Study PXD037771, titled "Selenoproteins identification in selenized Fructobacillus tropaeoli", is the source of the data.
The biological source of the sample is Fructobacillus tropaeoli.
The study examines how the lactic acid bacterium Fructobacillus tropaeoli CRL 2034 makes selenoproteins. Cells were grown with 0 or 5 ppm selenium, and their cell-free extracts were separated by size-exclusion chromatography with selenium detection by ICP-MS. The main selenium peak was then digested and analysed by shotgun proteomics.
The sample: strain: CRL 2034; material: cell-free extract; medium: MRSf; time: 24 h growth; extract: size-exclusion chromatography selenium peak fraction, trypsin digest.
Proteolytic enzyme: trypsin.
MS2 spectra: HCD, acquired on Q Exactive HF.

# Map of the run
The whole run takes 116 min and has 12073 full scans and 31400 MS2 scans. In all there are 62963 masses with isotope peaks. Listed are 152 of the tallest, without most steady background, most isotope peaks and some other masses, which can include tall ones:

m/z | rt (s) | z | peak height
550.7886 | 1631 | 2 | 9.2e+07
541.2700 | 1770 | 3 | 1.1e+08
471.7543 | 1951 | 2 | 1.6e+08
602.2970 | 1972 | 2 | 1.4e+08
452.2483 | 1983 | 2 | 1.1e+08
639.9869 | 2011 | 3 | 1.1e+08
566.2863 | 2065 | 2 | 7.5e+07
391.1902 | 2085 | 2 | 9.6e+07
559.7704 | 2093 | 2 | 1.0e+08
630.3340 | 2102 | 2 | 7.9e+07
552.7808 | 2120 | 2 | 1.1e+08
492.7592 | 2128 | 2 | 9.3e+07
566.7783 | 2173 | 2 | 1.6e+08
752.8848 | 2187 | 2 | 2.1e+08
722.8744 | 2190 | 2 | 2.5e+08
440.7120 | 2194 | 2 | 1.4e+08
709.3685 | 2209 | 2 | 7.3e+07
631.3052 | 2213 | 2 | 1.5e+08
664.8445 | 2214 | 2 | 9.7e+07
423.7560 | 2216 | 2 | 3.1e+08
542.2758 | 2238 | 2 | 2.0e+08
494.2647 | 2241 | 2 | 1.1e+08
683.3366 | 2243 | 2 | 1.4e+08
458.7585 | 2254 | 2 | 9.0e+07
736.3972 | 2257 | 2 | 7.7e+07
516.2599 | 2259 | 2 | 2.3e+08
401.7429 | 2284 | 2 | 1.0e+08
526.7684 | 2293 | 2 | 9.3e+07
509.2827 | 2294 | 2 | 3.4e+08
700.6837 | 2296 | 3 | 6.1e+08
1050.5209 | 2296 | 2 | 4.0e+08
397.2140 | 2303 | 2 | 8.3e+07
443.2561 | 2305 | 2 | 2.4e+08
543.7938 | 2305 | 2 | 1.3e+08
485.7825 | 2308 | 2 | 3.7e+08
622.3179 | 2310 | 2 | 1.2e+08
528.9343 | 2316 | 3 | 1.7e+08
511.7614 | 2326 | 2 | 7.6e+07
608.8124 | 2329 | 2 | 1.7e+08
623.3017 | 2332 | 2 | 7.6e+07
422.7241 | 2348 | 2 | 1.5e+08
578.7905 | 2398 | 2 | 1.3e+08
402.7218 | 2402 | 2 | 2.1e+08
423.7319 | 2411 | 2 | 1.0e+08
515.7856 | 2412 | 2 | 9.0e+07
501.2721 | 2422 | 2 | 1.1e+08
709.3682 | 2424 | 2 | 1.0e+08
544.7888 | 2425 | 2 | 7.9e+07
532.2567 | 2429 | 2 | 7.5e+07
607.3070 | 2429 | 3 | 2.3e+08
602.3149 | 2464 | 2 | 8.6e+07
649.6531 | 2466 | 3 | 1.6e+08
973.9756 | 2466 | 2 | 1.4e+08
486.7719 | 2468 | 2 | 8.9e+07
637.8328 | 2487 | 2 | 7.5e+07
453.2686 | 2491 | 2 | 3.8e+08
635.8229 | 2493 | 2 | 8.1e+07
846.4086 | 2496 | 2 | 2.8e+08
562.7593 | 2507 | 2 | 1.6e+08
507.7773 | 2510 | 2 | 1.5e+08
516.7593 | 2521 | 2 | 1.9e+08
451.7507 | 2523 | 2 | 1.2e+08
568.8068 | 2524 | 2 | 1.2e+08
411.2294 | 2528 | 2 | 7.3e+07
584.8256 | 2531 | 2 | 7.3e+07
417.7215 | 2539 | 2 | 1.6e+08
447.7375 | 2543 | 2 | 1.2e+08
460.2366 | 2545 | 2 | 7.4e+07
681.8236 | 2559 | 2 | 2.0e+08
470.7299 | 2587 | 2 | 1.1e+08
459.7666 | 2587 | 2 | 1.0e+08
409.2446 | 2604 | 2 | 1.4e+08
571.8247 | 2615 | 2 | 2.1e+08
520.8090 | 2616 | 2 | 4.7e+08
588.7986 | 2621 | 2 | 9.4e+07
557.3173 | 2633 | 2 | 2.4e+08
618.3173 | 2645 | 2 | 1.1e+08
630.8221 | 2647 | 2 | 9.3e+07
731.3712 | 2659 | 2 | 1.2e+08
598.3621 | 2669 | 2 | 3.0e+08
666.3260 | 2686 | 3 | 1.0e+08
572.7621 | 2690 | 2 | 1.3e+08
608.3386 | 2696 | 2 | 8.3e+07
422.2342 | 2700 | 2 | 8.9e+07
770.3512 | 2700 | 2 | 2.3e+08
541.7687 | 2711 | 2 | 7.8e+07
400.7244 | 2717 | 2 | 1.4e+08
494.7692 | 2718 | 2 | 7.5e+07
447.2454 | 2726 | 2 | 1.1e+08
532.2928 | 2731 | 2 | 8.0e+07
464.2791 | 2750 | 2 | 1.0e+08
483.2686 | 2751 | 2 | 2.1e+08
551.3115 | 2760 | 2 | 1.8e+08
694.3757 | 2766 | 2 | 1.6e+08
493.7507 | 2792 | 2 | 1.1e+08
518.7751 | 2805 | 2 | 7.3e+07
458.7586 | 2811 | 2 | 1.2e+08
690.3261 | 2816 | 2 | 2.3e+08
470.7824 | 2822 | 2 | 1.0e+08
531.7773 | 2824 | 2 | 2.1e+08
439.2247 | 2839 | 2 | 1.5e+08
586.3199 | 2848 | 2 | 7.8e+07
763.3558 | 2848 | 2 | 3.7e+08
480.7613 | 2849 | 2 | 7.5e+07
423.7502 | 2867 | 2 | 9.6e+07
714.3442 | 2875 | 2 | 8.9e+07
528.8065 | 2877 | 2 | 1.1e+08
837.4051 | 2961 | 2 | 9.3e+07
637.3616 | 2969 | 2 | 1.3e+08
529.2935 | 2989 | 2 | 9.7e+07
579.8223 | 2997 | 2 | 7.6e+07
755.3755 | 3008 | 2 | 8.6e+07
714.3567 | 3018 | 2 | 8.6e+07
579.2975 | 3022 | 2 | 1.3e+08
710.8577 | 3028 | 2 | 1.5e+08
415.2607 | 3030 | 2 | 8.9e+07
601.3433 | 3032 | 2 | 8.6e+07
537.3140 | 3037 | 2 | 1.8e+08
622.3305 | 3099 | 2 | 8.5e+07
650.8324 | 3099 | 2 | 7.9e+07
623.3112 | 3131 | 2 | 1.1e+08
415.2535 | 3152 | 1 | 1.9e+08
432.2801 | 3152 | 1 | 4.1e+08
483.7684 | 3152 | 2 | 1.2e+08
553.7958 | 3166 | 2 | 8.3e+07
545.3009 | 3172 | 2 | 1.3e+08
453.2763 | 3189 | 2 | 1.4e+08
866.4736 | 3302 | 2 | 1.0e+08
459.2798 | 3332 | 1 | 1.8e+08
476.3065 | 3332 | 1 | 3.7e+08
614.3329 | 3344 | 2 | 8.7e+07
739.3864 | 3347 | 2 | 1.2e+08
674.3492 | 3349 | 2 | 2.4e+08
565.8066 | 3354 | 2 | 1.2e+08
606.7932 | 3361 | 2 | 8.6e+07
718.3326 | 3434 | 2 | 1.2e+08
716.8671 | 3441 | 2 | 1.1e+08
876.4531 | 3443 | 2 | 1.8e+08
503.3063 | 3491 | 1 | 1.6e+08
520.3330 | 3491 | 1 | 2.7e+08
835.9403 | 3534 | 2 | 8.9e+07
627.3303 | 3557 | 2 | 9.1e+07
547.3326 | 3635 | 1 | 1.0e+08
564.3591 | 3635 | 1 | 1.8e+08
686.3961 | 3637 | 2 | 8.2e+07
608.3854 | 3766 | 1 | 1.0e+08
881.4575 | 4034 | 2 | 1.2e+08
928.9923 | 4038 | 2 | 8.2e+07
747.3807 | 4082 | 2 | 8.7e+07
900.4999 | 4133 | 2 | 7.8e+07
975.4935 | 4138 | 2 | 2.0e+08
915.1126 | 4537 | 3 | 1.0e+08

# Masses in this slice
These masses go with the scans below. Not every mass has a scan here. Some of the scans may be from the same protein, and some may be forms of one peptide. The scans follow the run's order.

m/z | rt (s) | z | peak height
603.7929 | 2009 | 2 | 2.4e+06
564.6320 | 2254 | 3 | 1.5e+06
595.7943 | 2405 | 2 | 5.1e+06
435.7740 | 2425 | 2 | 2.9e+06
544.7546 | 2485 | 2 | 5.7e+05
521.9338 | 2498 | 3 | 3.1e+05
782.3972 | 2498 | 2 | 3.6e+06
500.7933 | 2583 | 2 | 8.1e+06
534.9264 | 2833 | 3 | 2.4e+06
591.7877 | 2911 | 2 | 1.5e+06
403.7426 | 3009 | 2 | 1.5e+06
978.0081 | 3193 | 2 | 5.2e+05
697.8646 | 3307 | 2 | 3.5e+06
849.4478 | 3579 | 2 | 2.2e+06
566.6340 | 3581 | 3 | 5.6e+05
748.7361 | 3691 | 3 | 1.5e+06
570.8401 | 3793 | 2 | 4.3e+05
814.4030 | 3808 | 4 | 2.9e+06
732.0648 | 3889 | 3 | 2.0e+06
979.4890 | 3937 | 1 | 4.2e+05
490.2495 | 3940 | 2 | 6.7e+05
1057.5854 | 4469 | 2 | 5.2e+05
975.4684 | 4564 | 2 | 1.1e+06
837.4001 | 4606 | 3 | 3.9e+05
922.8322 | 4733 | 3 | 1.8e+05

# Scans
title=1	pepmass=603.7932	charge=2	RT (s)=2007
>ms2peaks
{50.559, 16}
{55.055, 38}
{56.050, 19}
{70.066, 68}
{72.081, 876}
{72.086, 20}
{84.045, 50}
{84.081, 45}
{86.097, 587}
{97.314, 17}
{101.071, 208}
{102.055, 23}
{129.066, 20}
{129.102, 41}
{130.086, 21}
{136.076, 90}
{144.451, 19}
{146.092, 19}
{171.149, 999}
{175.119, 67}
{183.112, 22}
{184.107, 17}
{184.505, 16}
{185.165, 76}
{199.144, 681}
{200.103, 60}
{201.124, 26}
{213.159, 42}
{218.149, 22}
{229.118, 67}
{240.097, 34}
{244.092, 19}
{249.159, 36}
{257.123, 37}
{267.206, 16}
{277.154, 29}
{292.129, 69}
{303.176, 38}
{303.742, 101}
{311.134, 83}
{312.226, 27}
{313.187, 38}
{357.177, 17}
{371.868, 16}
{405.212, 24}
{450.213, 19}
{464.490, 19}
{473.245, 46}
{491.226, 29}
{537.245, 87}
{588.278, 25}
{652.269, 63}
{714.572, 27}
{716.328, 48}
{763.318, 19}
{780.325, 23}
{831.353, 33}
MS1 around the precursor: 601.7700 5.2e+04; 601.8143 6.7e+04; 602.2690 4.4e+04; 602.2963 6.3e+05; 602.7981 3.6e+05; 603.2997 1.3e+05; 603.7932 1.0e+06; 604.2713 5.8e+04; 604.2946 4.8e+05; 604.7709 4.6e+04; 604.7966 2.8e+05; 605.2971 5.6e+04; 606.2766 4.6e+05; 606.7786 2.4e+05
Fragment annotation: 175.119 [y1 +R]; 303.176 [y2 +Q]; 450.213 [y3 +M[Oxidation]]; 537.245 [y4 +S]; 652.269 [y5 +D]; 780.325 [y6 +Q]; 199.144 [b2 +VV]; 312.226 [b3 +L]; 473.245 [y4-CH4SO]; 716.328 [y6-CH4SO]; 831.353 [y7-CH4SO]; 171.149 [a2]; 185.165 [internal-VL-CO]; 201.124 [internal-LD-CO]; 213.159 [internal-VL]; 229.118 [internal-LD]; 244.092 [internal-DQ]; 357.177 [internal-LDQ]; 72.081 [imm V]; 84.045 [imm Q-NH3]; 86.097 [imm L/I]; 101.071 [imm Q]
Candidate sequences:
1) VVLDQDSM[Oxidation]QR [high]
Protein: Bifunctional protein PyrR (pyrR, A0A3F3GWE0)

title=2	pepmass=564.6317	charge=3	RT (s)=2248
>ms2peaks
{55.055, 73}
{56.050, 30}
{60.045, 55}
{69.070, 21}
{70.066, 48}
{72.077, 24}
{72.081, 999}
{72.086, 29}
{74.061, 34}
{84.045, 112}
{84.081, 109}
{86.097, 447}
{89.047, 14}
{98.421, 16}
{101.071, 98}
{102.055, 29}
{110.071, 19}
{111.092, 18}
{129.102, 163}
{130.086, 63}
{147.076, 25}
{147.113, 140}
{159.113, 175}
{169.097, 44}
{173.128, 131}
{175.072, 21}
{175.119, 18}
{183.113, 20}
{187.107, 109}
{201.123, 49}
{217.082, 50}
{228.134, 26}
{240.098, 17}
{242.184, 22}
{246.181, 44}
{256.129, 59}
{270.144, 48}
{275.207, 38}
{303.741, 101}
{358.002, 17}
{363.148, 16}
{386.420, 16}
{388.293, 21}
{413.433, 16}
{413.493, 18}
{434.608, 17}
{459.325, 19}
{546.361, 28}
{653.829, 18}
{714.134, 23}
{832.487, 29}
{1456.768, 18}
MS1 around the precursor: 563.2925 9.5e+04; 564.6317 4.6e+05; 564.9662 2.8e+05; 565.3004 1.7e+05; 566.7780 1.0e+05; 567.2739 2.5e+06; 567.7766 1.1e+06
Fragment annotation: 147.113 [y1 +K]; 74.061 [y1++]; 275.207 [y2 +K]; 388.293 [y3 +L]; 459.325 [y4 +A]; 546.361 [y5 +S]; 832.487 [y8 +SAQ]; 187.107 [b2 +VS]; 129.102 [y1-H2O]; 130.086 [y1-NH3]; 169.097 [b2-H2O]; 256.129 [b3-H2O]; 159.113 [a2]; 147.076 [internal-SS-CO]; 173.128 [internal-SI-CO]; 175.072 [internal-SS]; 183.113 [internal-SI-H2O]; 201.123 [internal-SI]; 217.082 [internal-TD]; 242.184 [internal-LK]; 60.045 [imm S]; 72.081 [imm V]; 84.045 [imm E-H2O]; 84.081 [imm K-NH3]; 86.097 [imm L/I]; 101.071 [imm Q]; 102.055 [imm E]
Candidate sequences:
1) VSSITDEQSAQSALKK [fairly high]
Protein: Permease component NatB (NatB) (R53137_KAKDMLNK_01395, A0ABN9YXP1)

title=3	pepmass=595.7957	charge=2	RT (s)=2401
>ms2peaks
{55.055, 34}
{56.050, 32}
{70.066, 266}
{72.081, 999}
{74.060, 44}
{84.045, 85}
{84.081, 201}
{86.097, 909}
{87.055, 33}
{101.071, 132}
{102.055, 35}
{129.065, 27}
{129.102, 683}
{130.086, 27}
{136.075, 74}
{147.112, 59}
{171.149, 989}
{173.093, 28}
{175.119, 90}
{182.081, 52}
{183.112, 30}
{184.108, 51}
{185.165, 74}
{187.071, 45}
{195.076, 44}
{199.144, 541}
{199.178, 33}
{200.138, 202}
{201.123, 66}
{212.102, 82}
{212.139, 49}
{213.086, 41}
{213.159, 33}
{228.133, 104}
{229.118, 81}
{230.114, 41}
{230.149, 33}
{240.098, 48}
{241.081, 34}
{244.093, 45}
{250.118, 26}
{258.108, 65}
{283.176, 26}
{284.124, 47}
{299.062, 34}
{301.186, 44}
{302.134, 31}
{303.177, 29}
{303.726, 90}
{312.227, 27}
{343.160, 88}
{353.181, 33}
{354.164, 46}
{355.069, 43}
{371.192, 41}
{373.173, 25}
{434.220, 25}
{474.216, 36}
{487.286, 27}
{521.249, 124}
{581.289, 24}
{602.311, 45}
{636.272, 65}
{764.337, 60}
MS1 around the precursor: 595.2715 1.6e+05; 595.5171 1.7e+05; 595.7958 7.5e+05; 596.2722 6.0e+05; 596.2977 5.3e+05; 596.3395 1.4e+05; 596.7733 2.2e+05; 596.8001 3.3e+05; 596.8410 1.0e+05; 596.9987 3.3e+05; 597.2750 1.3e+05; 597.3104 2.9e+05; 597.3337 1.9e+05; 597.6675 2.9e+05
Compared with scan 1, this peptide measures about 15.99 Da lighter. Shared peaks include that scan's b2, b3, y1 and y2. Moved by the same mass: scan 1's y3 to 434.220, y4 to 521.249, y5 to 636.272, y6 to 764.337.
Fragment annotation: 175.119 [y1 +R]; 303.177 [y2 +Q]; 434.220 [y3 +M]; 521.249 [y4 +S]; 636.272 [y5 +D]; 764.337 [y6 +Q]; 199.144 [b2 +VV]; 312.227 [b3 +L]; 171.149 [a2]; 185.165 [internal-VL-CO]; 201.123 [internal-LD-CO]; 213.159 [internal-VL]; 229.118 [internal-LD]; 244.093 [internal-DQ]; 72.081 [imm V]; 84.045 [imm Q-NH3]; 86.097 [imm L/I]; 101.071 [imm Q]
Candidate sequences:
1) VVLDQDSMQR [high]
Protein: Bifunctional protein PyrR (pyrR, A0A3F3GWE0)

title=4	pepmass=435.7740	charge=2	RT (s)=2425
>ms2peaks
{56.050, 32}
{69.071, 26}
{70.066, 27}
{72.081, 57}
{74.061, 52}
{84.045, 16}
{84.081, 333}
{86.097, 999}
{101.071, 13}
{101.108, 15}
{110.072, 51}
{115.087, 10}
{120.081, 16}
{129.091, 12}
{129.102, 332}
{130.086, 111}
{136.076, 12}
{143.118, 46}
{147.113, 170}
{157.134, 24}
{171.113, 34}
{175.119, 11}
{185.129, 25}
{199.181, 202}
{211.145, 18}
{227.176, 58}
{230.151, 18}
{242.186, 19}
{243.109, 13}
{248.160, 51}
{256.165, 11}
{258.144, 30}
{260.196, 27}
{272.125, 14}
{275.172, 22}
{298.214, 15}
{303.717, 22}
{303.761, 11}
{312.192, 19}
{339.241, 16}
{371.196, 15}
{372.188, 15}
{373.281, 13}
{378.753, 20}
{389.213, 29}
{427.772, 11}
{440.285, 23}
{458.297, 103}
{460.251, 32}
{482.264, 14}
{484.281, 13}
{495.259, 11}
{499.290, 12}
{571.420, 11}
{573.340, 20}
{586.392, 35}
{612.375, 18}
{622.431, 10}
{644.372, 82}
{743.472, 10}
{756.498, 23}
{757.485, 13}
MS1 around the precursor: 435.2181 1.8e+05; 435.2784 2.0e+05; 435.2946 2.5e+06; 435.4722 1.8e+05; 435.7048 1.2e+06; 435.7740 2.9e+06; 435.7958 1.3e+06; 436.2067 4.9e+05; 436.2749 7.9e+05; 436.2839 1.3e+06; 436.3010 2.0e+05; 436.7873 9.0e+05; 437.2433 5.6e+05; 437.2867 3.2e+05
Fragment annotation: 147.113 [y1 +K]; 275.172 [y2 +Q]; 389.213 [y3 +N]; 460.251 [y4 +A]; 573.340 [y5 +L]; 644.372 [y6 +A]; 227.176 [b2 +II]; 298.214 [b3 +A]; 129.102 [y1-H2O]; 130.086 [y1-NH3]; 258.144 [y2-NH3]; 372.188 [y3-NH3]; 199.181 [a2]; 157.134 [internal-IA-CO]; 185.129 [internal-IA]; 243.109 [internal-NQ]; 256.165 [internal-ALA]; 84.045 [imm Q-NH3]; 84.081 [imm K-NH3]; 86.097 [imm L/I]; 101.071 [imm Q]; 101.108 [imm K]
Candidate sequences:
1) IIALANQK [high]
Protein: Sporulation initiation inhibitor protein Soj (FTRO_0120080, A0A3F3H5M8)
Likely interfering peptide: LGIKPITK (2+), giving 171.113 [b2]; 248.160 [y2]; 458.297 [y4]; 586.392 [y5]; 622.431 [b6]; 756.498 [y7]

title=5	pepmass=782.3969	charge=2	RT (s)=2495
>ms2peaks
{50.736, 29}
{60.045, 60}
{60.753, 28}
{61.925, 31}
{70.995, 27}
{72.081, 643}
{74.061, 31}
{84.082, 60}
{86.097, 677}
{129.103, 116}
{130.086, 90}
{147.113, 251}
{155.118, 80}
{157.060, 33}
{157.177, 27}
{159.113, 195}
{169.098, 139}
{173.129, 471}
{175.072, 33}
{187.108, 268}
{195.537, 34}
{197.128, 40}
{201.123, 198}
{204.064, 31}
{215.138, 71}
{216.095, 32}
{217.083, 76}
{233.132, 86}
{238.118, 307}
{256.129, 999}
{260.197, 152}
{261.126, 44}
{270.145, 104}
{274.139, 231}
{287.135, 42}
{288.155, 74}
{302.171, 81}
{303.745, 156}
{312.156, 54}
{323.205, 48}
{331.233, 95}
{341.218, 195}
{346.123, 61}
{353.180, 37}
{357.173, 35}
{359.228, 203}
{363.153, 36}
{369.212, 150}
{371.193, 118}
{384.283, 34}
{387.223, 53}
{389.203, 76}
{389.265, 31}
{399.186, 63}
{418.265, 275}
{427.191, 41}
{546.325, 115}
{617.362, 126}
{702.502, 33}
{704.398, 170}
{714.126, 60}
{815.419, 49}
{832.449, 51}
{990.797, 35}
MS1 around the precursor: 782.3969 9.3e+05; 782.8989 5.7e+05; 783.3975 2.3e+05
Against scan 2, the neutral mass is about 128.09 Da lighter. The peaks in common include that scan's b2 and y1. Moved by the same mass: that scan's y3 to 260.197 (y2 here), y4 to 331.233 (y3 here), y5 to 418.265 (y4 here), y8 to 704.398 (y7 here).
Fragment annotation: 147.113 [y1 +K]; 260.197 [y2 +L]; 331.233 [y3 +A]; 418.265 [y4 +S]; 546.325 [y5 +Q]; 617.362 [y6 +A]; 704.398 [y7 +S]; 832.449 [y8 +Q]; 187.108 [b2 +VS]; 274.139 [b3 +S]; 387.223 [b4 +I]; 129.103 [y1-H2O]; 130.086 [y1-NH3]; 815.419 [y8-NH3]; 169.098 [b2-H2O]; 256.129 [b3-H2O]; 369.212 [b4-H2O]; 159.113 [a2]; 359.228 [a4]; 157.060 [internal-SS-H2O]; 173.129 [internal-SI-CO]; 175.072 [internal-SS]; 197.128 [internal-IT-H2O]; 201.123 [internal-SI]; 215.138 [internal-IT]; 217.083 [internal-TD]; 270.145 [internal-SSI-H2O]; 287.135 [internal-QSA]; 288.155 [internal-SSI]; 302.171 [internal-SIT]; 346.123 [internal-TDE]; 389.203 [internal-SSIT]; 60.045 [imm S]; 72.081 [imm V]; 74.061 [imm T]; 84.082 [imm K-NH3]; 86.097 [imm L/I]
Candidate sequences:
1) VSSITDEQSAQSALK [high]
Protein: Permease component NatB (NatB) (R53137_KAKDMLNK_01395, A0ABN9YXP1)

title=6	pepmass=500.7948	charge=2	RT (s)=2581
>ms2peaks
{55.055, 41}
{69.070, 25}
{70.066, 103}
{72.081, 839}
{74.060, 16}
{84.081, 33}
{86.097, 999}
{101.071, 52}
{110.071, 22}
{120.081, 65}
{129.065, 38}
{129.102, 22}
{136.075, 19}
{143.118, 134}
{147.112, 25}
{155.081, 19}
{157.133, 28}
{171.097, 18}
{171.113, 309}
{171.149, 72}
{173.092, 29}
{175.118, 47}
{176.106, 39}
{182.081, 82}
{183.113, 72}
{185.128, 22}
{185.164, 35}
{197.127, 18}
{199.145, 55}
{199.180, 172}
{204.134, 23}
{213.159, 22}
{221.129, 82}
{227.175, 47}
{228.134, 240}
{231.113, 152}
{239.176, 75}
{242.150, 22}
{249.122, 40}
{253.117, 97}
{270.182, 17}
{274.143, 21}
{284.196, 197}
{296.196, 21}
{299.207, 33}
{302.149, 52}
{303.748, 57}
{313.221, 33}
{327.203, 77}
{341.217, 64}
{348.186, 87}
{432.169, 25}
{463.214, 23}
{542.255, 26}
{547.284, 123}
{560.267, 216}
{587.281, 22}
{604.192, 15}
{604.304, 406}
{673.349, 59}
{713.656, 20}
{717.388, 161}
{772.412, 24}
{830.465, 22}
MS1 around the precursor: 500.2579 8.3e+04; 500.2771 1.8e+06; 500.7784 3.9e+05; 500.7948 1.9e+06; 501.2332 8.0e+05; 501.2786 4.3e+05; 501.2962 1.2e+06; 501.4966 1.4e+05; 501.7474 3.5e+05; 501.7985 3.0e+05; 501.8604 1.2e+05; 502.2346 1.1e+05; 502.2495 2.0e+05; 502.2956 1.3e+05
Fragment annotation: 175.118 [y1 +R]; 547.284 [y5]; 274.143 [y5++]; 604.304 [y6 +G]; 717.388 [y7 +I]; 830.465 [y8 +I]; 171.113 [b2 +VA]; 284.196 [b3 +I]; 587.281 [y6-NH3]; 143.118 [a2]; 155.081 [internal-GP]; 157.133 [internal-AI-CO]; 185.128 [internal-AI]; 199.180 [internal-II-CO]; 227.175 [internal-II]; 70.066 [imm P]; 72.081 [imm V]; 74.060 [imm T]; 86.097 [imm L/I]
Candidate sequences:
1) VAIIGPSTSR [high]
Protein: Permease component NatB (NatB) (R53137_KAKDMLNK_01395, A0ABN9YXP1)

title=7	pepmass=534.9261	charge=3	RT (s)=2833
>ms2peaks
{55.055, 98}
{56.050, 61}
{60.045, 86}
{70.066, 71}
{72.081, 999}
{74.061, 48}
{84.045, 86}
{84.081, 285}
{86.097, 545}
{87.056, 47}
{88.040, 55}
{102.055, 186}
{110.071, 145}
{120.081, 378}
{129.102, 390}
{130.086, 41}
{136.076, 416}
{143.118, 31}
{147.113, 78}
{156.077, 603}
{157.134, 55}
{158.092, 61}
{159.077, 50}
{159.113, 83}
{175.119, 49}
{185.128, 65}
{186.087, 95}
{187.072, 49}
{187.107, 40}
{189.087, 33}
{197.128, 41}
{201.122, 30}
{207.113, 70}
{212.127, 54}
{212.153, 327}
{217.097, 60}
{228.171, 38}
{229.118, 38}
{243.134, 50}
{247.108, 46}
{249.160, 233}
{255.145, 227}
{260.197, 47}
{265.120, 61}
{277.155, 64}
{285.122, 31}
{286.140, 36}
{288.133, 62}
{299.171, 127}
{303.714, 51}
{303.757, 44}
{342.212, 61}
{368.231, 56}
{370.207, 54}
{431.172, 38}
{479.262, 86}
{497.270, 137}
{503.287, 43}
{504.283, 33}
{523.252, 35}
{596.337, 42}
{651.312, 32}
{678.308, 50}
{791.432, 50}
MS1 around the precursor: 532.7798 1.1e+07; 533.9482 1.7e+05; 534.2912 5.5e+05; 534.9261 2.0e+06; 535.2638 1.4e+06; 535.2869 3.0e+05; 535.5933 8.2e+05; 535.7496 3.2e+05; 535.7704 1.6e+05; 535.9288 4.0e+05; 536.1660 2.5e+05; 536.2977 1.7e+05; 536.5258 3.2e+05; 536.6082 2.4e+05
Fragment annotation: 156.077 [y1 +H]; 255.145 [y2 +V]; 368.231 [y3 +I]; 497.270 [y4 +E]; 596.337 [y5 +V]; 228.171 [b2 +VK]; 504.283 [b4 +EF]; 479.262 [y4-H2O]; 159.077 [internal-GE-CO]; 159.113 [internal-SV-CO]; 187.072 [internal-GE]; 187.107 [internal-SV]; 201.122 [internal-VE-CO]; 229.118 [internal-VE]; 243.134 [internal-EI]; 60.045 [imm S]; 72.081 [imm V]; 84.045 [imm E-H2O]; 84.081 [imm K-NH3]; 86.097 [imm L/I]; 88.040 [imm D]; 102.055 [imm E]; 110.071 [imm H]; 120.081 [imm F]
Candidate sequences:
1) VKEFDGEDSVEIVH [high]
Protein: Bifunctional protein PyrR (pyrR, A0A3F3GWE0)

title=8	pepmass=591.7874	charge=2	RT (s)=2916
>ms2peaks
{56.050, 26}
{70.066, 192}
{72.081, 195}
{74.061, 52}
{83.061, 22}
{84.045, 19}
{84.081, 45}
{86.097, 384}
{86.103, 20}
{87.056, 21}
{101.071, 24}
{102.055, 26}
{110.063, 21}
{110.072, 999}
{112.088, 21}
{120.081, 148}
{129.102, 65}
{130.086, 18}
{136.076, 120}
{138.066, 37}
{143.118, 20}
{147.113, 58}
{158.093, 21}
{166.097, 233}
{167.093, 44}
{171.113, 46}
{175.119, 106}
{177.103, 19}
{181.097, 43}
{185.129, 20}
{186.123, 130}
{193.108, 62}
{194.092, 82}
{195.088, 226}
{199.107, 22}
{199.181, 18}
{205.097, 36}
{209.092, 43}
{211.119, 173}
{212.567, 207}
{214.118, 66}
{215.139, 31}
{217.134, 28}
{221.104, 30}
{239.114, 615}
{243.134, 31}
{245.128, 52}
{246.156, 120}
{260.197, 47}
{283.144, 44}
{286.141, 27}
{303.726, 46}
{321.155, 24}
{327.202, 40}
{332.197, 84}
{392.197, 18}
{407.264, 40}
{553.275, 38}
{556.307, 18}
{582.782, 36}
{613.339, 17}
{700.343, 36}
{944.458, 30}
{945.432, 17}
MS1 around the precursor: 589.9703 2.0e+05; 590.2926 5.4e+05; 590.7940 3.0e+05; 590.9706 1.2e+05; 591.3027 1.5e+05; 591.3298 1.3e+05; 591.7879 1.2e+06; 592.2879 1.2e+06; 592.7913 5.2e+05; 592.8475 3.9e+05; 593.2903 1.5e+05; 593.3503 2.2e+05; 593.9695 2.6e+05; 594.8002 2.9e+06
Fragment annotation: nothing assigned
Candidate sequences: unknown

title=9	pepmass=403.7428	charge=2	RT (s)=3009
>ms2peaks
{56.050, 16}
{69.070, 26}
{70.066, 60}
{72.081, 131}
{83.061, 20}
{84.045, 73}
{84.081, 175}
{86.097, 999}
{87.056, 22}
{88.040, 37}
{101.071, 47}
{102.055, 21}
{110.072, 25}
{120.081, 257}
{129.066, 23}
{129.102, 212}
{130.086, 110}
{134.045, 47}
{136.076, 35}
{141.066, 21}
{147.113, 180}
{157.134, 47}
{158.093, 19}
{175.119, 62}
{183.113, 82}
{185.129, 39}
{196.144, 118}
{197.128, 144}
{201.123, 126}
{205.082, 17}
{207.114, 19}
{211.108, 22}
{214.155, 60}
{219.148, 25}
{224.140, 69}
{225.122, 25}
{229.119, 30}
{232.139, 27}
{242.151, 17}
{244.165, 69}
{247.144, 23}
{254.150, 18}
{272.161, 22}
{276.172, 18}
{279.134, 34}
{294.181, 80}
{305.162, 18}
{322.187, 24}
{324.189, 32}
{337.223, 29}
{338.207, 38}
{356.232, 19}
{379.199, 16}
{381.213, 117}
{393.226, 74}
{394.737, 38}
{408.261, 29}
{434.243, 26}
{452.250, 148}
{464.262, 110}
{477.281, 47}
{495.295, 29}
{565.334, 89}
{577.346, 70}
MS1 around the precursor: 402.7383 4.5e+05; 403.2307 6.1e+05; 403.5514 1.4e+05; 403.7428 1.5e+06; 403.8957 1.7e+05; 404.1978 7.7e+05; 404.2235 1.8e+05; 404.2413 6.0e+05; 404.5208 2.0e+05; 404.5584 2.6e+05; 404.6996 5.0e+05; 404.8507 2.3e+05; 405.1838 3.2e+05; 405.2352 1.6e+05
Fragment annotation: 147.113 [y1 +K]; 294.181 [y2 +F]; 381.213 [y3 +S]; 452.250 [y4 +A]; 565.334 [y5 +L]; 242.151 [b2 +QL]; 129.102 [y1-H2O]; 130.086 [y1-NH3]; 276.172 [y2-H2O]; 434.243 [y4-H2O]; 224.140 [b2-H2O]; 225.122 [b2-NH3]; 337.223 [b3-H2O]; 338.207 [b3-NH3]; 408.261 [b4-H2O]; 495.295 [b5-H2O]; 101.071 [a1]; 214.155 [a2]; 394.737 [p-H2O++]; 157.134 [internal-LA-CO]; 185.129 [internal-LA]; 254.150 [internal-LAS-H2O]; 272.161 [internal-LAS]; 84.045 [imm Q-NH3]; 84.081 [imm K-NH3]; 86.097 [imm L/I]; 120.081 [imm F]
Candidate sequences:
1) QLLASFK [high]
Protein: Permease component NatB (NatB) (R53137_KAKDMLNK_01395, A0ABN9YXP1)

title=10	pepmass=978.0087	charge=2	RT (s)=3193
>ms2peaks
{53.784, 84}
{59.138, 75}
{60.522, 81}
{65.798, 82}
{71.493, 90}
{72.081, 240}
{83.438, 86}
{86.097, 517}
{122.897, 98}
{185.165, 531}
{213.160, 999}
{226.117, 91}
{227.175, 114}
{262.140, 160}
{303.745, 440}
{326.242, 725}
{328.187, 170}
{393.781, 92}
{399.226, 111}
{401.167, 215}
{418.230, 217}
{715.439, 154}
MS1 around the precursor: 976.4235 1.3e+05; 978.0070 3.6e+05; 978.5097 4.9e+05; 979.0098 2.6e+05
Fragment annotation: 262.140 [y2 +DK]; 418.230 [y4 +GV]; 213.160 [b2 +VL]; 326.242 [b3 +L]; 185.165 [a2]; 226.117 [internal-PQ]; 227.175 [internal-LL]; 328.187 [internal-LVD]; 399.226 [internal-LVDA]; 401.167 [internal-VDAD]; 72.081 [imm V]; 86.097 [imm L/I]
Candidate sequences:
1) VLLVDADPQGNATSGVGVDK [low]
Protein: Sporulation initiation inhibitor protein Soj (FTRO_0120080, A0A3F3H5M8), if the peptide is right

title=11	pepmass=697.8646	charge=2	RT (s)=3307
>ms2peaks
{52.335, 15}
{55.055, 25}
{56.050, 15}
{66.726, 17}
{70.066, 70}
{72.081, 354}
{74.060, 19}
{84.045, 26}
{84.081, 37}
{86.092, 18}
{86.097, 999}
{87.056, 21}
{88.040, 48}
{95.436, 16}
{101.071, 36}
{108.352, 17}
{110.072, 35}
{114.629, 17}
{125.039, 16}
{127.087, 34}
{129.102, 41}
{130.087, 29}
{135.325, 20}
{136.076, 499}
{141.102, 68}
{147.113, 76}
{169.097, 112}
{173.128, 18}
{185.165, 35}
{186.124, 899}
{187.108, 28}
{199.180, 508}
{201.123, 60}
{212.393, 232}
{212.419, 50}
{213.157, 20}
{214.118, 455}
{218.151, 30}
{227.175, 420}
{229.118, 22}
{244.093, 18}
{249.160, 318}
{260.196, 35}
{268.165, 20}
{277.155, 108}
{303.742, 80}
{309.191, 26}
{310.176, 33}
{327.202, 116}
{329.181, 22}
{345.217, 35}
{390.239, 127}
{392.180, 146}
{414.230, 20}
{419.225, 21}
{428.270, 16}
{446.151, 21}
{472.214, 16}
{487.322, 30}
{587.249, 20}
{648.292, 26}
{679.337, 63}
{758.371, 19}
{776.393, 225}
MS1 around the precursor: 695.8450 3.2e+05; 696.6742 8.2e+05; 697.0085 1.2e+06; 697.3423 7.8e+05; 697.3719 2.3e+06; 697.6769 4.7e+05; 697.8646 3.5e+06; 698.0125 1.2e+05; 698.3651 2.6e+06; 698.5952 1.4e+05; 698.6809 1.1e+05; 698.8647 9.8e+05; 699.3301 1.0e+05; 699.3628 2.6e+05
Fragment annotation: 147.113 [y1 +K]; 260.196 [y2 +L]; 487.322 [y4 +NI]; 214.118 [b2 +NV]; 327.202 [b3 +L]; 414.230 [b4 +S]; 129.102 [y1-H2O]; 130.087 [y1-NH3]; 309.191 [b3-H2O]; 310.176 [b3-NH3]; 87.056 [a1]; 186.124 [a2]; 173.128 [internal-LS-CO]; 185.165 [internal-VL-CO]; 199.180 [internal-IL-CO]; 201.123 [internal-LS]; 213.157 [internal-VL]; 227.175 [internal-IL]; 244.093 [internal-EN]; 446.151 [internal-SDEN]; 72.081 [imm V]; 84.045 [imm E-H2O]; 84.081 [imm K-NH3]; 86.097 [imm L/I]; 88.040 [imm D]; 136.076 [imm Y]
Candidate sequences:
1) NVLSYSDENILK [fairly high]
Protein: Permease component NatB (NatB) (R53137_KAKDMLNK_01395, A0ABN9YXP1)

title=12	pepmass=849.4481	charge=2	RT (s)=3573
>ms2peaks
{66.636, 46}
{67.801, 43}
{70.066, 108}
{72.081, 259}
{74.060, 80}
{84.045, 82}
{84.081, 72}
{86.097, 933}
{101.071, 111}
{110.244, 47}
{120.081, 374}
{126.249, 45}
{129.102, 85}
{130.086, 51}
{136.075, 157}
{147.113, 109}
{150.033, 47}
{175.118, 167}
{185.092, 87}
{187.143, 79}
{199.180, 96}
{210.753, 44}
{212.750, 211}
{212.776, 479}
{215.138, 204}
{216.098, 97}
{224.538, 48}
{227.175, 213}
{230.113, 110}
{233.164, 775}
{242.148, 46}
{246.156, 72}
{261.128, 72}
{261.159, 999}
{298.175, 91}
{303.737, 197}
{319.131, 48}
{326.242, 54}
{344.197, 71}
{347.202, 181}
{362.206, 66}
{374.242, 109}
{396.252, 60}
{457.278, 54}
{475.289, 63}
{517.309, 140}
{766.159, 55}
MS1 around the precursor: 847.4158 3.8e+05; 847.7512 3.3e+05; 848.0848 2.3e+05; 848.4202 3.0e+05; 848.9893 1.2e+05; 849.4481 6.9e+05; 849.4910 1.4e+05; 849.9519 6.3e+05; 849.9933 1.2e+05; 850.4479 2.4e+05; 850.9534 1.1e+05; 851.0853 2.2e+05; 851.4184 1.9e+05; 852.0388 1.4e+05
Fragment annotation: 175.118 [y1 +R]; 246.156 [y2 +A]; 347.202 [y3 +T]; 517.309 [y5 +GL]; 261.159 [b2 +LF]; 374.242 [b3 +L]; 475.289 [b4 +T]; 457.278 [b4-H2O]; 233.164 [a2]; 187.143 [internal-LT-CO]; 215.138 [internal-LT]; 230.113 [internal-TQ]; 344.197 [internal-FLT-H2O]; 362.206 [internal-FLT]; 74.060 [imm T]; 84.045 [imm E-H2O]; 86.097 [imm L/I]; 101.071 [imm Q]; 120.081 [imm F]; 136.075 [imm Y]
Candidate sequences:
1) LFLTTQAENYGLTAR [high]
Protein: Permease component NatB (NatB) (R53137_KAKDMLNK_01395, A0ABN9YXP1)

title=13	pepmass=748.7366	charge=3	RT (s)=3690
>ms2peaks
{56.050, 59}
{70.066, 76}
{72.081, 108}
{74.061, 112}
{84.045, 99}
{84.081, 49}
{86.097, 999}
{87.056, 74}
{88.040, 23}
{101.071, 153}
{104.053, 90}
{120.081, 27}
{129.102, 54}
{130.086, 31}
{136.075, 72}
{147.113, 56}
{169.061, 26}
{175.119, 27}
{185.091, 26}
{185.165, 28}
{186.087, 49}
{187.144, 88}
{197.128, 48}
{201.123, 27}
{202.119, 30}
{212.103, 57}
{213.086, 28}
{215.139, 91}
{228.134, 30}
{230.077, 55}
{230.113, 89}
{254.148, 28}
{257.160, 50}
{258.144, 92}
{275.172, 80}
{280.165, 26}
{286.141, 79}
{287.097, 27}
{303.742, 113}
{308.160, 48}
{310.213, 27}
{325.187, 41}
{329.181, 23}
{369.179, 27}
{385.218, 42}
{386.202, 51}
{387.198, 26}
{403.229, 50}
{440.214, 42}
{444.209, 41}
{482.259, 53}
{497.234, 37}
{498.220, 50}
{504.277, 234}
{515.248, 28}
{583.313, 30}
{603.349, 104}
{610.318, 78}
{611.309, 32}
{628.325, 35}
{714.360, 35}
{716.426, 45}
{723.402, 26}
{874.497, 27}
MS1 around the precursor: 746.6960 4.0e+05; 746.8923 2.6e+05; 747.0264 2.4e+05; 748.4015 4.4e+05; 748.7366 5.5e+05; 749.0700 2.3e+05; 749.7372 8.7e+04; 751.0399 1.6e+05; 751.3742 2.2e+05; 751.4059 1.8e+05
Fragment annotation: 147.113 [y1 +K]; 74.061 [y1++]; 275.172 [y2 +Q]; 403.229 [y3 +Q]; 202.119 [y3++]; 504.277 [y4 +T]; 603.349 [y5 +V]; 716.426 [y6 +L]; 874.497 [y8 +GT]; 230.113 [b2 +QT]; 515.248 [b5 +IDG]; 628.325 [b6 +I]; 129.102 [y1-H2O]; 130.086 [y1-NH3]; 257.160 [y2-H2O]; 258.144 [y2-NH3]; 385.218 [y3-H2O]; 386.202 [y3-NH3]; 212.103 [b2-H2O]; 213.086 [b2-NH3]; 325.187 [b3-H2O]; 440.214 [b4-H2O]; 497.234 [b5-H2O]; 498.220 [b5-NH3]; 610.318 [b6-H2O]; 611.309 [b6-NH3]; 723.402 [b7-H2O]; 101.071 [a1]; 186.087 [internal-GQ]; 187.144 [internal-TI-CO]; 197.128 [internal-TI-H2O]; 201.123 [internal-VT]; 215.139 [internal-TI]; 228.134 [internal-LN]; 230.077 [internal-ND]; 286.141 [internal-IDG]; 287.097 [internal-NDG]; 329.181 [internal-TLN]; 444.209 [internal-TLND]; 72.081 [imm V]; 84.045 [imm Q-NH3]; 84.081 [imm K-NH3]; 86.097 [imm L/I]; 87.056 [imm N]; 88.040 [imm D]
Candidate sequences:
1) QTIDGILTLNDGQGTLVTQQK picked at isotope +1 [high]
Protein: Permease component NatB (NatB) (R53137_KAKDMLNK_01395, A0ABN9YXP1)

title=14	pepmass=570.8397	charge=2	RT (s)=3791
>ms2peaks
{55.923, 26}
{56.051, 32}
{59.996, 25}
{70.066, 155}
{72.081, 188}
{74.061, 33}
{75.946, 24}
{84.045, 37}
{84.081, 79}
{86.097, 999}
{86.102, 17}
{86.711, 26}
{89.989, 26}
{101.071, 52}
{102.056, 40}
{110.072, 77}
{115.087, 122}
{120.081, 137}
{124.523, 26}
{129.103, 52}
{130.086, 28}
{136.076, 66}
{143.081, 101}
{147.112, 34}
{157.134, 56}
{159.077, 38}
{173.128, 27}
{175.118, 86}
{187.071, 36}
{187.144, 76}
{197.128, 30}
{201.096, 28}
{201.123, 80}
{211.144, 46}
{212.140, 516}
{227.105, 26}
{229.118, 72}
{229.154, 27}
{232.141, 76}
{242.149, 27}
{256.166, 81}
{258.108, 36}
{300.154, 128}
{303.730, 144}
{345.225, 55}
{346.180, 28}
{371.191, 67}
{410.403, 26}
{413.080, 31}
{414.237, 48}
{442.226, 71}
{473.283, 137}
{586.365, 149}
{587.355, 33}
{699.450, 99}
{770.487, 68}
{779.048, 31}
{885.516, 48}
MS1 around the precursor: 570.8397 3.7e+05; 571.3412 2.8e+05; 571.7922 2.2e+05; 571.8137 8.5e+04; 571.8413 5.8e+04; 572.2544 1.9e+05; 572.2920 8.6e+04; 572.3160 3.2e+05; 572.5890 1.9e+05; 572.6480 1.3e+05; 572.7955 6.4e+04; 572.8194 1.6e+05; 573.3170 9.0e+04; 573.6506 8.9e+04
Fragment annotation: 175.118 [y1 +R]; 232.141 [y2 +G]; 345.225 [y3 +I]; 473.283 [y4 +Q]; 586.365 [y5 +I]; 699.450 [y6 +L]; 770.487 [y7 +A]; 885.516 [y8 +D]; 143.081 [b2 +AA]; 256.166 [b3 +L]; 371.191 [b4 +D]; 442.226 [b5 +A]; 115.087 [a2]; 414.237 [a5]; 159.077 [internal-DA-CO]; 187.071 [internal-DA]; 201.123 [internal-LD-CO]; 229.118 [internal-LD]; 242.149 [internal-IQ]; 300.154 [internal-ALD]; 84.045 [imm Q-NH3]; 86.097 [imm L/I]; 101.071 [imm Q]
Candidate sequences:
1) AALDALIQIGR [high]
Protein: Bifunctional protein PyrR (pyrR, A0A3F3GWE0)

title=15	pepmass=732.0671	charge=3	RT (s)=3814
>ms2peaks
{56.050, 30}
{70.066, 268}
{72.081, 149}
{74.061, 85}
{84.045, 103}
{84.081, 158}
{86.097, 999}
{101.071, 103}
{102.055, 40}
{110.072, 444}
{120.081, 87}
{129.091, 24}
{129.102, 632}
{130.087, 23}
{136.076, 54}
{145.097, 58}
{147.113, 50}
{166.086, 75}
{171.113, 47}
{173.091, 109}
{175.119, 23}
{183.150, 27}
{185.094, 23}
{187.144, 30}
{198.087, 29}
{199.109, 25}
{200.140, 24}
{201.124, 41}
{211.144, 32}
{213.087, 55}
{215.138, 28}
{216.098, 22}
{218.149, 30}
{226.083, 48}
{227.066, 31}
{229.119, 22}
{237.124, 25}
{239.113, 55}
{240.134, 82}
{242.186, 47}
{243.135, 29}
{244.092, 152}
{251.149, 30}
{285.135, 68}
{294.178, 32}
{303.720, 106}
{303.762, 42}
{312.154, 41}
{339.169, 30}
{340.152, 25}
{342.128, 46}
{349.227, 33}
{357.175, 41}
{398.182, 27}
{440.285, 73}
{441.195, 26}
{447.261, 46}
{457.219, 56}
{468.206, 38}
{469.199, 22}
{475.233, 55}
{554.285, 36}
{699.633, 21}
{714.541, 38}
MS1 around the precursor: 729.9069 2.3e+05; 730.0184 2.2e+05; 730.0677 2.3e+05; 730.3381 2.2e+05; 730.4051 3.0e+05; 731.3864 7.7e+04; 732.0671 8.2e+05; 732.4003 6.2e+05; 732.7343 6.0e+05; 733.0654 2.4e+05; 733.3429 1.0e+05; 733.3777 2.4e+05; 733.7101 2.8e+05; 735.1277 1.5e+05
Fragment annotation: nothing assigned
Candidate sequences: no peptide assigned

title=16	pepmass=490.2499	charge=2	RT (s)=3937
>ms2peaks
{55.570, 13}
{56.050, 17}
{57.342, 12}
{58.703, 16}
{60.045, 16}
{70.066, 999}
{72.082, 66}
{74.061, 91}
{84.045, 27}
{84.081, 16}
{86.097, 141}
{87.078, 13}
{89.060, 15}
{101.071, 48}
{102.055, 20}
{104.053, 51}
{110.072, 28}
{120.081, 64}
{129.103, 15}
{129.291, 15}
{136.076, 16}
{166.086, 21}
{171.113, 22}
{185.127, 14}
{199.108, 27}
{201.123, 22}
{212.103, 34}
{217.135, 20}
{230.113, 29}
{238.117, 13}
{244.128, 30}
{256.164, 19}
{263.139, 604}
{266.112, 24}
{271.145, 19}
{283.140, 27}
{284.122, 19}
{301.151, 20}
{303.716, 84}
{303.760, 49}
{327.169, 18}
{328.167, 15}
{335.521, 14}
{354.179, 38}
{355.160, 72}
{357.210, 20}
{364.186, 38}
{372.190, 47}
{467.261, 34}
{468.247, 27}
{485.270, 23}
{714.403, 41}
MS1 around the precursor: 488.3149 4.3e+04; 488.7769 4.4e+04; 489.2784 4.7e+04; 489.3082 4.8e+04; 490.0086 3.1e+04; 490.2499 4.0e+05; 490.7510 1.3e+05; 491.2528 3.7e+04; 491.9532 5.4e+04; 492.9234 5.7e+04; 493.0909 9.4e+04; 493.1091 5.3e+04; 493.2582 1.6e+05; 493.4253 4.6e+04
Fragment annotation: 166.086 [y1 +F]; 263.139 [y2 +P]; 364.186 [y3 +T]; 230.113 [b2 +QT]; 301.151 [b3 +A]; 372.190 [b4 +A]; 485.270 [b5 +L]; 212.103 [b2-H2O]; 283.140 [b3-H2O]; 284.122 [b3-NH3]; 354.179 [b4-H2O]; 355.160 [b4-NH3]; 467.261 [b5-H2O]; 468.247 [b5-NH3]; 101.071 [a1]; 171.113 [internal-TP-CO]; 185.127 [internal-AL]; 199.108 [internal-TP]; 244.128 [internal-TAA]; 256.164 [internal-AAL]; 357.210 [internal-TAAL]; 70.066 [imm P]; 74.061 [imm T]; 84.045 [imm Q-NH3]; 86.097 [imm L/I]; 104.053 [imm M]; 120.081 [imm F]
Candidate sequences:
1) QTAALMTPF [high]
Protein: Permease component NatB (NatB) (R53137_KAKDMLNK_01395, A0ABN9YXP1)

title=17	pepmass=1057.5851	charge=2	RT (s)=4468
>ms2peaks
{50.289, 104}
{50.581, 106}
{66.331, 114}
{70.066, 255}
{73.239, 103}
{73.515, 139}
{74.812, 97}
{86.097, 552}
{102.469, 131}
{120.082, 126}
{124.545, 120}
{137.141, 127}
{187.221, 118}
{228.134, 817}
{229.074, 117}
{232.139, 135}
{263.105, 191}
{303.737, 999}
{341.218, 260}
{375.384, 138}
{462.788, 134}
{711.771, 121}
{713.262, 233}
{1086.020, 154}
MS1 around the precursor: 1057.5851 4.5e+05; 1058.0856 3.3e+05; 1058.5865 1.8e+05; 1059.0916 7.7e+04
Fragment annotation: 232.139 [y2 +GR]; 228.134 [b2 +LN]; 341.218 [b3 +I]; 86.097 [imm L/I]; 120.082 [imm F]
Candidate sequences:
1) LNIANQNIVLVDDVLFTGR [low]
Protein: Bifunctional protein PyrR (pyrR, A0A3F3GWE0), if the peptide is right

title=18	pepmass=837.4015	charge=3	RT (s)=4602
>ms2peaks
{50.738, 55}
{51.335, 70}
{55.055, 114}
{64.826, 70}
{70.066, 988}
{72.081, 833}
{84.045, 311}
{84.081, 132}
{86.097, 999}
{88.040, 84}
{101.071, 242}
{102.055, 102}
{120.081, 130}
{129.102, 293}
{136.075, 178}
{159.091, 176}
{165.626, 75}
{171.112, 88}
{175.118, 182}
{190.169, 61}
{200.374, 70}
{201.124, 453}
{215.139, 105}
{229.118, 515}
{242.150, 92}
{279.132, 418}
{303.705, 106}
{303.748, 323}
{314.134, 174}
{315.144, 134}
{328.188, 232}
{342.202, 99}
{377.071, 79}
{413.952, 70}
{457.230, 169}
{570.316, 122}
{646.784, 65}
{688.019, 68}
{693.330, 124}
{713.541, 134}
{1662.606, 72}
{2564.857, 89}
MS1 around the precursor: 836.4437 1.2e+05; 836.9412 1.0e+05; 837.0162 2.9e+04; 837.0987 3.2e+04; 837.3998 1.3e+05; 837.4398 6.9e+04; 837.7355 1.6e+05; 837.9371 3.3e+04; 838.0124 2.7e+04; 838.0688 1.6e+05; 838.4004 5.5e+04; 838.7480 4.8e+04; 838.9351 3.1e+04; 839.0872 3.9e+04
Fragment annotation: 175.118 [y1 +R]; 693.330 [y6]; 229.118 [b2 +DL]; 328.188 [b3 +V]; 457.230 [b4 +E]; 570.316 [b5 +L]; 88.040 [a1]; 201.124 [a2]; 171.112 [internal-VA]; 314.134 [internal-DPT]; 315.144 [internal-WQ]; 342.202 [internal-LVE]; 70.066 [imm P]; 72.081 [imm V]; 84.045 [imm E-H2O]; 86.097 [imm L/I]; 101.071 [imm Q]; 102.055 [imm E]; 120.081 [imm F]; 136.075 [imm Y]; 159.091 [imm W]
Candidate sequences:
1) DLVELYWQVADPTDATGQFADR [fairly high]
Protein: Peptide methionine sulfoxide reductase MsrA (msrA, A0A3F3HDE3)

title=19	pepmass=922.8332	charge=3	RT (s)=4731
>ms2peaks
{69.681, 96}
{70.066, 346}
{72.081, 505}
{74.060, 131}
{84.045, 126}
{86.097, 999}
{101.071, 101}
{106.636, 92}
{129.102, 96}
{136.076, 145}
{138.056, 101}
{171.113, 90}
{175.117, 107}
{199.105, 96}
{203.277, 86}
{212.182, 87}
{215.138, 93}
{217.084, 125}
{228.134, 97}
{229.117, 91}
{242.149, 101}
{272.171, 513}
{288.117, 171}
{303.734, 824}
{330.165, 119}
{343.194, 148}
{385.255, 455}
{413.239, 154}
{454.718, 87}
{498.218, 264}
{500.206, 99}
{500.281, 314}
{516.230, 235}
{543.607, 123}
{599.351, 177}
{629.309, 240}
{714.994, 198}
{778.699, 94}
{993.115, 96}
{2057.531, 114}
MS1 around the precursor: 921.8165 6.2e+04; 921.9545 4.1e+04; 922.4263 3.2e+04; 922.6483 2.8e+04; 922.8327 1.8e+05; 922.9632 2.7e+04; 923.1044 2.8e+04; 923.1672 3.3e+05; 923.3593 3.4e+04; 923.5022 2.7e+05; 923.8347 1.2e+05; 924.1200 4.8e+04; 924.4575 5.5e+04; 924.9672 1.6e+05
Fragment annotation: 175.117 [y1 +R]; 272.171 [y2 +P]; 385.255 [y3 +L]; 500.281 [y4 +D]; 599.351 [y5 +V]; 288.117 [b3 +ADT]; 516.230 [b5 +LD]; 629.309 [b6 +I]; 498.218 [b5-H2O]; 171.113 [internal-PT-CO]; 199.105 [internal-PT]; 215.138 [internal-TL]; 228.134 [internal-VQ]; 229.117 [internal-LD]; 242.149 [internal-IQ]; 330.165 [internal-DTL]; 343.194 [internal-TIQ]; 413.239 [internal-LPTT]; 70.066 [imm P]; 72.081 [imm V]; 74.060 [imm T]; 84.045 [imm E-H2O]; 86.097 [imm L/I]; 101.071 [imm Q]
Candidate sequences:
1) ADTLDILPTTIQLSESEVQLVDLPR [fairly high]
Protein: Sporulation initiation inhibitor protein Soj (FTRO_0120080, A0A3F3H5M8)

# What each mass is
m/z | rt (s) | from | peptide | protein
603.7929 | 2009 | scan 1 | VVLDQDSM[Oxidation]QR | pyrR
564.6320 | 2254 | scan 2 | VSSITDEQSAQSALKK | Permease component NatB (NatB) (A0ABN9YXP1)
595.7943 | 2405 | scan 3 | VVLDQDSMQR | pyrR
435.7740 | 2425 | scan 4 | IIALANQK | Sporulation initiation inhibitor protein Soj (A0A3F3H5M8)
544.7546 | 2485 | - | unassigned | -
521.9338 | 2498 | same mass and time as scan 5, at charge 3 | VSSITDEQSAQSALK | Permease component NatB (NatB) (A0ABN9YXP1)
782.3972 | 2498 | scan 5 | VSSITDEQSAQSALK | Permease component NatB (NatB) (A0ABN9YXP1)
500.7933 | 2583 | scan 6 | VAIIGPSTSR | Permease component NatB (NatB) (A0ABN9YXP1)
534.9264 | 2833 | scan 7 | VKEFDGEDSVEIVH | pyrR
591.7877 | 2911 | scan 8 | unassigned | -
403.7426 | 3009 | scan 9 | QLLASFK | Permease component NatB (NatB) (A0ABN9YXP1)
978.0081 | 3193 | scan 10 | VLLVDADPQGNATSGVGVDK (uncertain) | Sporulation initiation inhibitor protein Soj (A0A3F3H5M8), if the peptide is right
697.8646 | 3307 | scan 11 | NVLSYSDENILK | Permease component NatB (NatB) (A0ABN9YXP1)
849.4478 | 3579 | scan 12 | LFLTTQAENYGLTAR | Permease component NatB (NatB) (A0ABN9YXP1)
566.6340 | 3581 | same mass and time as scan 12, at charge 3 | LFLTTQAENYGLTAR | Permease component NatB (NatB) (A0ABN9YXP1)
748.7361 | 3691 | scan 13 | QTIDGILTLNDGQGTLVTQQK picked at isotope +1 | Permease component NatB (NatB) (A0ABN9YXP1)
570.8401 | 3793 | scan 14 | AALDALIQIGR | pyrR
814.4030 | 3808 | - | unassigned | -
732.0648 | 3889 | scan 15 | unassigned | -
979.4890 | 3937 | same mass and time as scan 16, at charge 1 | QTAALMTPF | Permease component NatB (NatB) (A0ABN9YXP1)
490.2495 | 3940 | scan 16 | QTAALMTPF | Permease component NatB (NatB) (A0ABN9YXP1)
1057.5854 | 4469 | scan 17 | LNIANQNIVLVDDVLFTGR (uncertain) | pyrR, if the peptide is right
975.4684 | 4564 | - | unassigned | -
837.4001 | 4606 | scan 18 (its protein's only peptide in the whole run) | DLVELYWQVADPTDATGQFADR | msrA (rests on one peptide)
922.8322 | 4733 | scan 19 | ADTLDILPTTIQLSESEVQLVDLPR | Sporulation initiation inhibitor protein Soj (A0A3F3H5M8)

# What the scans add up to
- Scans 1, 3, 7 and 14: 3 peptides of Bifunctional protein PyrR (pyrR, A0A3F3GWE0). These scans cover residues 5-14, 112-122 and 162-175 of its 175 residues. Scan 17 may belong here too.
- Scans 2, 5, 6, 9, 11, 12, 13 and 16: 8 peptides of Permease component NatB (NatB) (R53137_KAKDMLNK_01395, A0ABN9YXP1). These scans cover residues 54-63, 77-113, 129-152 and 387-405 of its 407 residues.
- Scans 4 and 19: 2 peptides of Sporulation initiation inhibitor protein Soj (FTRO_0120080, A0A3F3H5M8). These scans cover residues 4-11 and 77-101 of its 252 residues. Scan 10 may belong here too.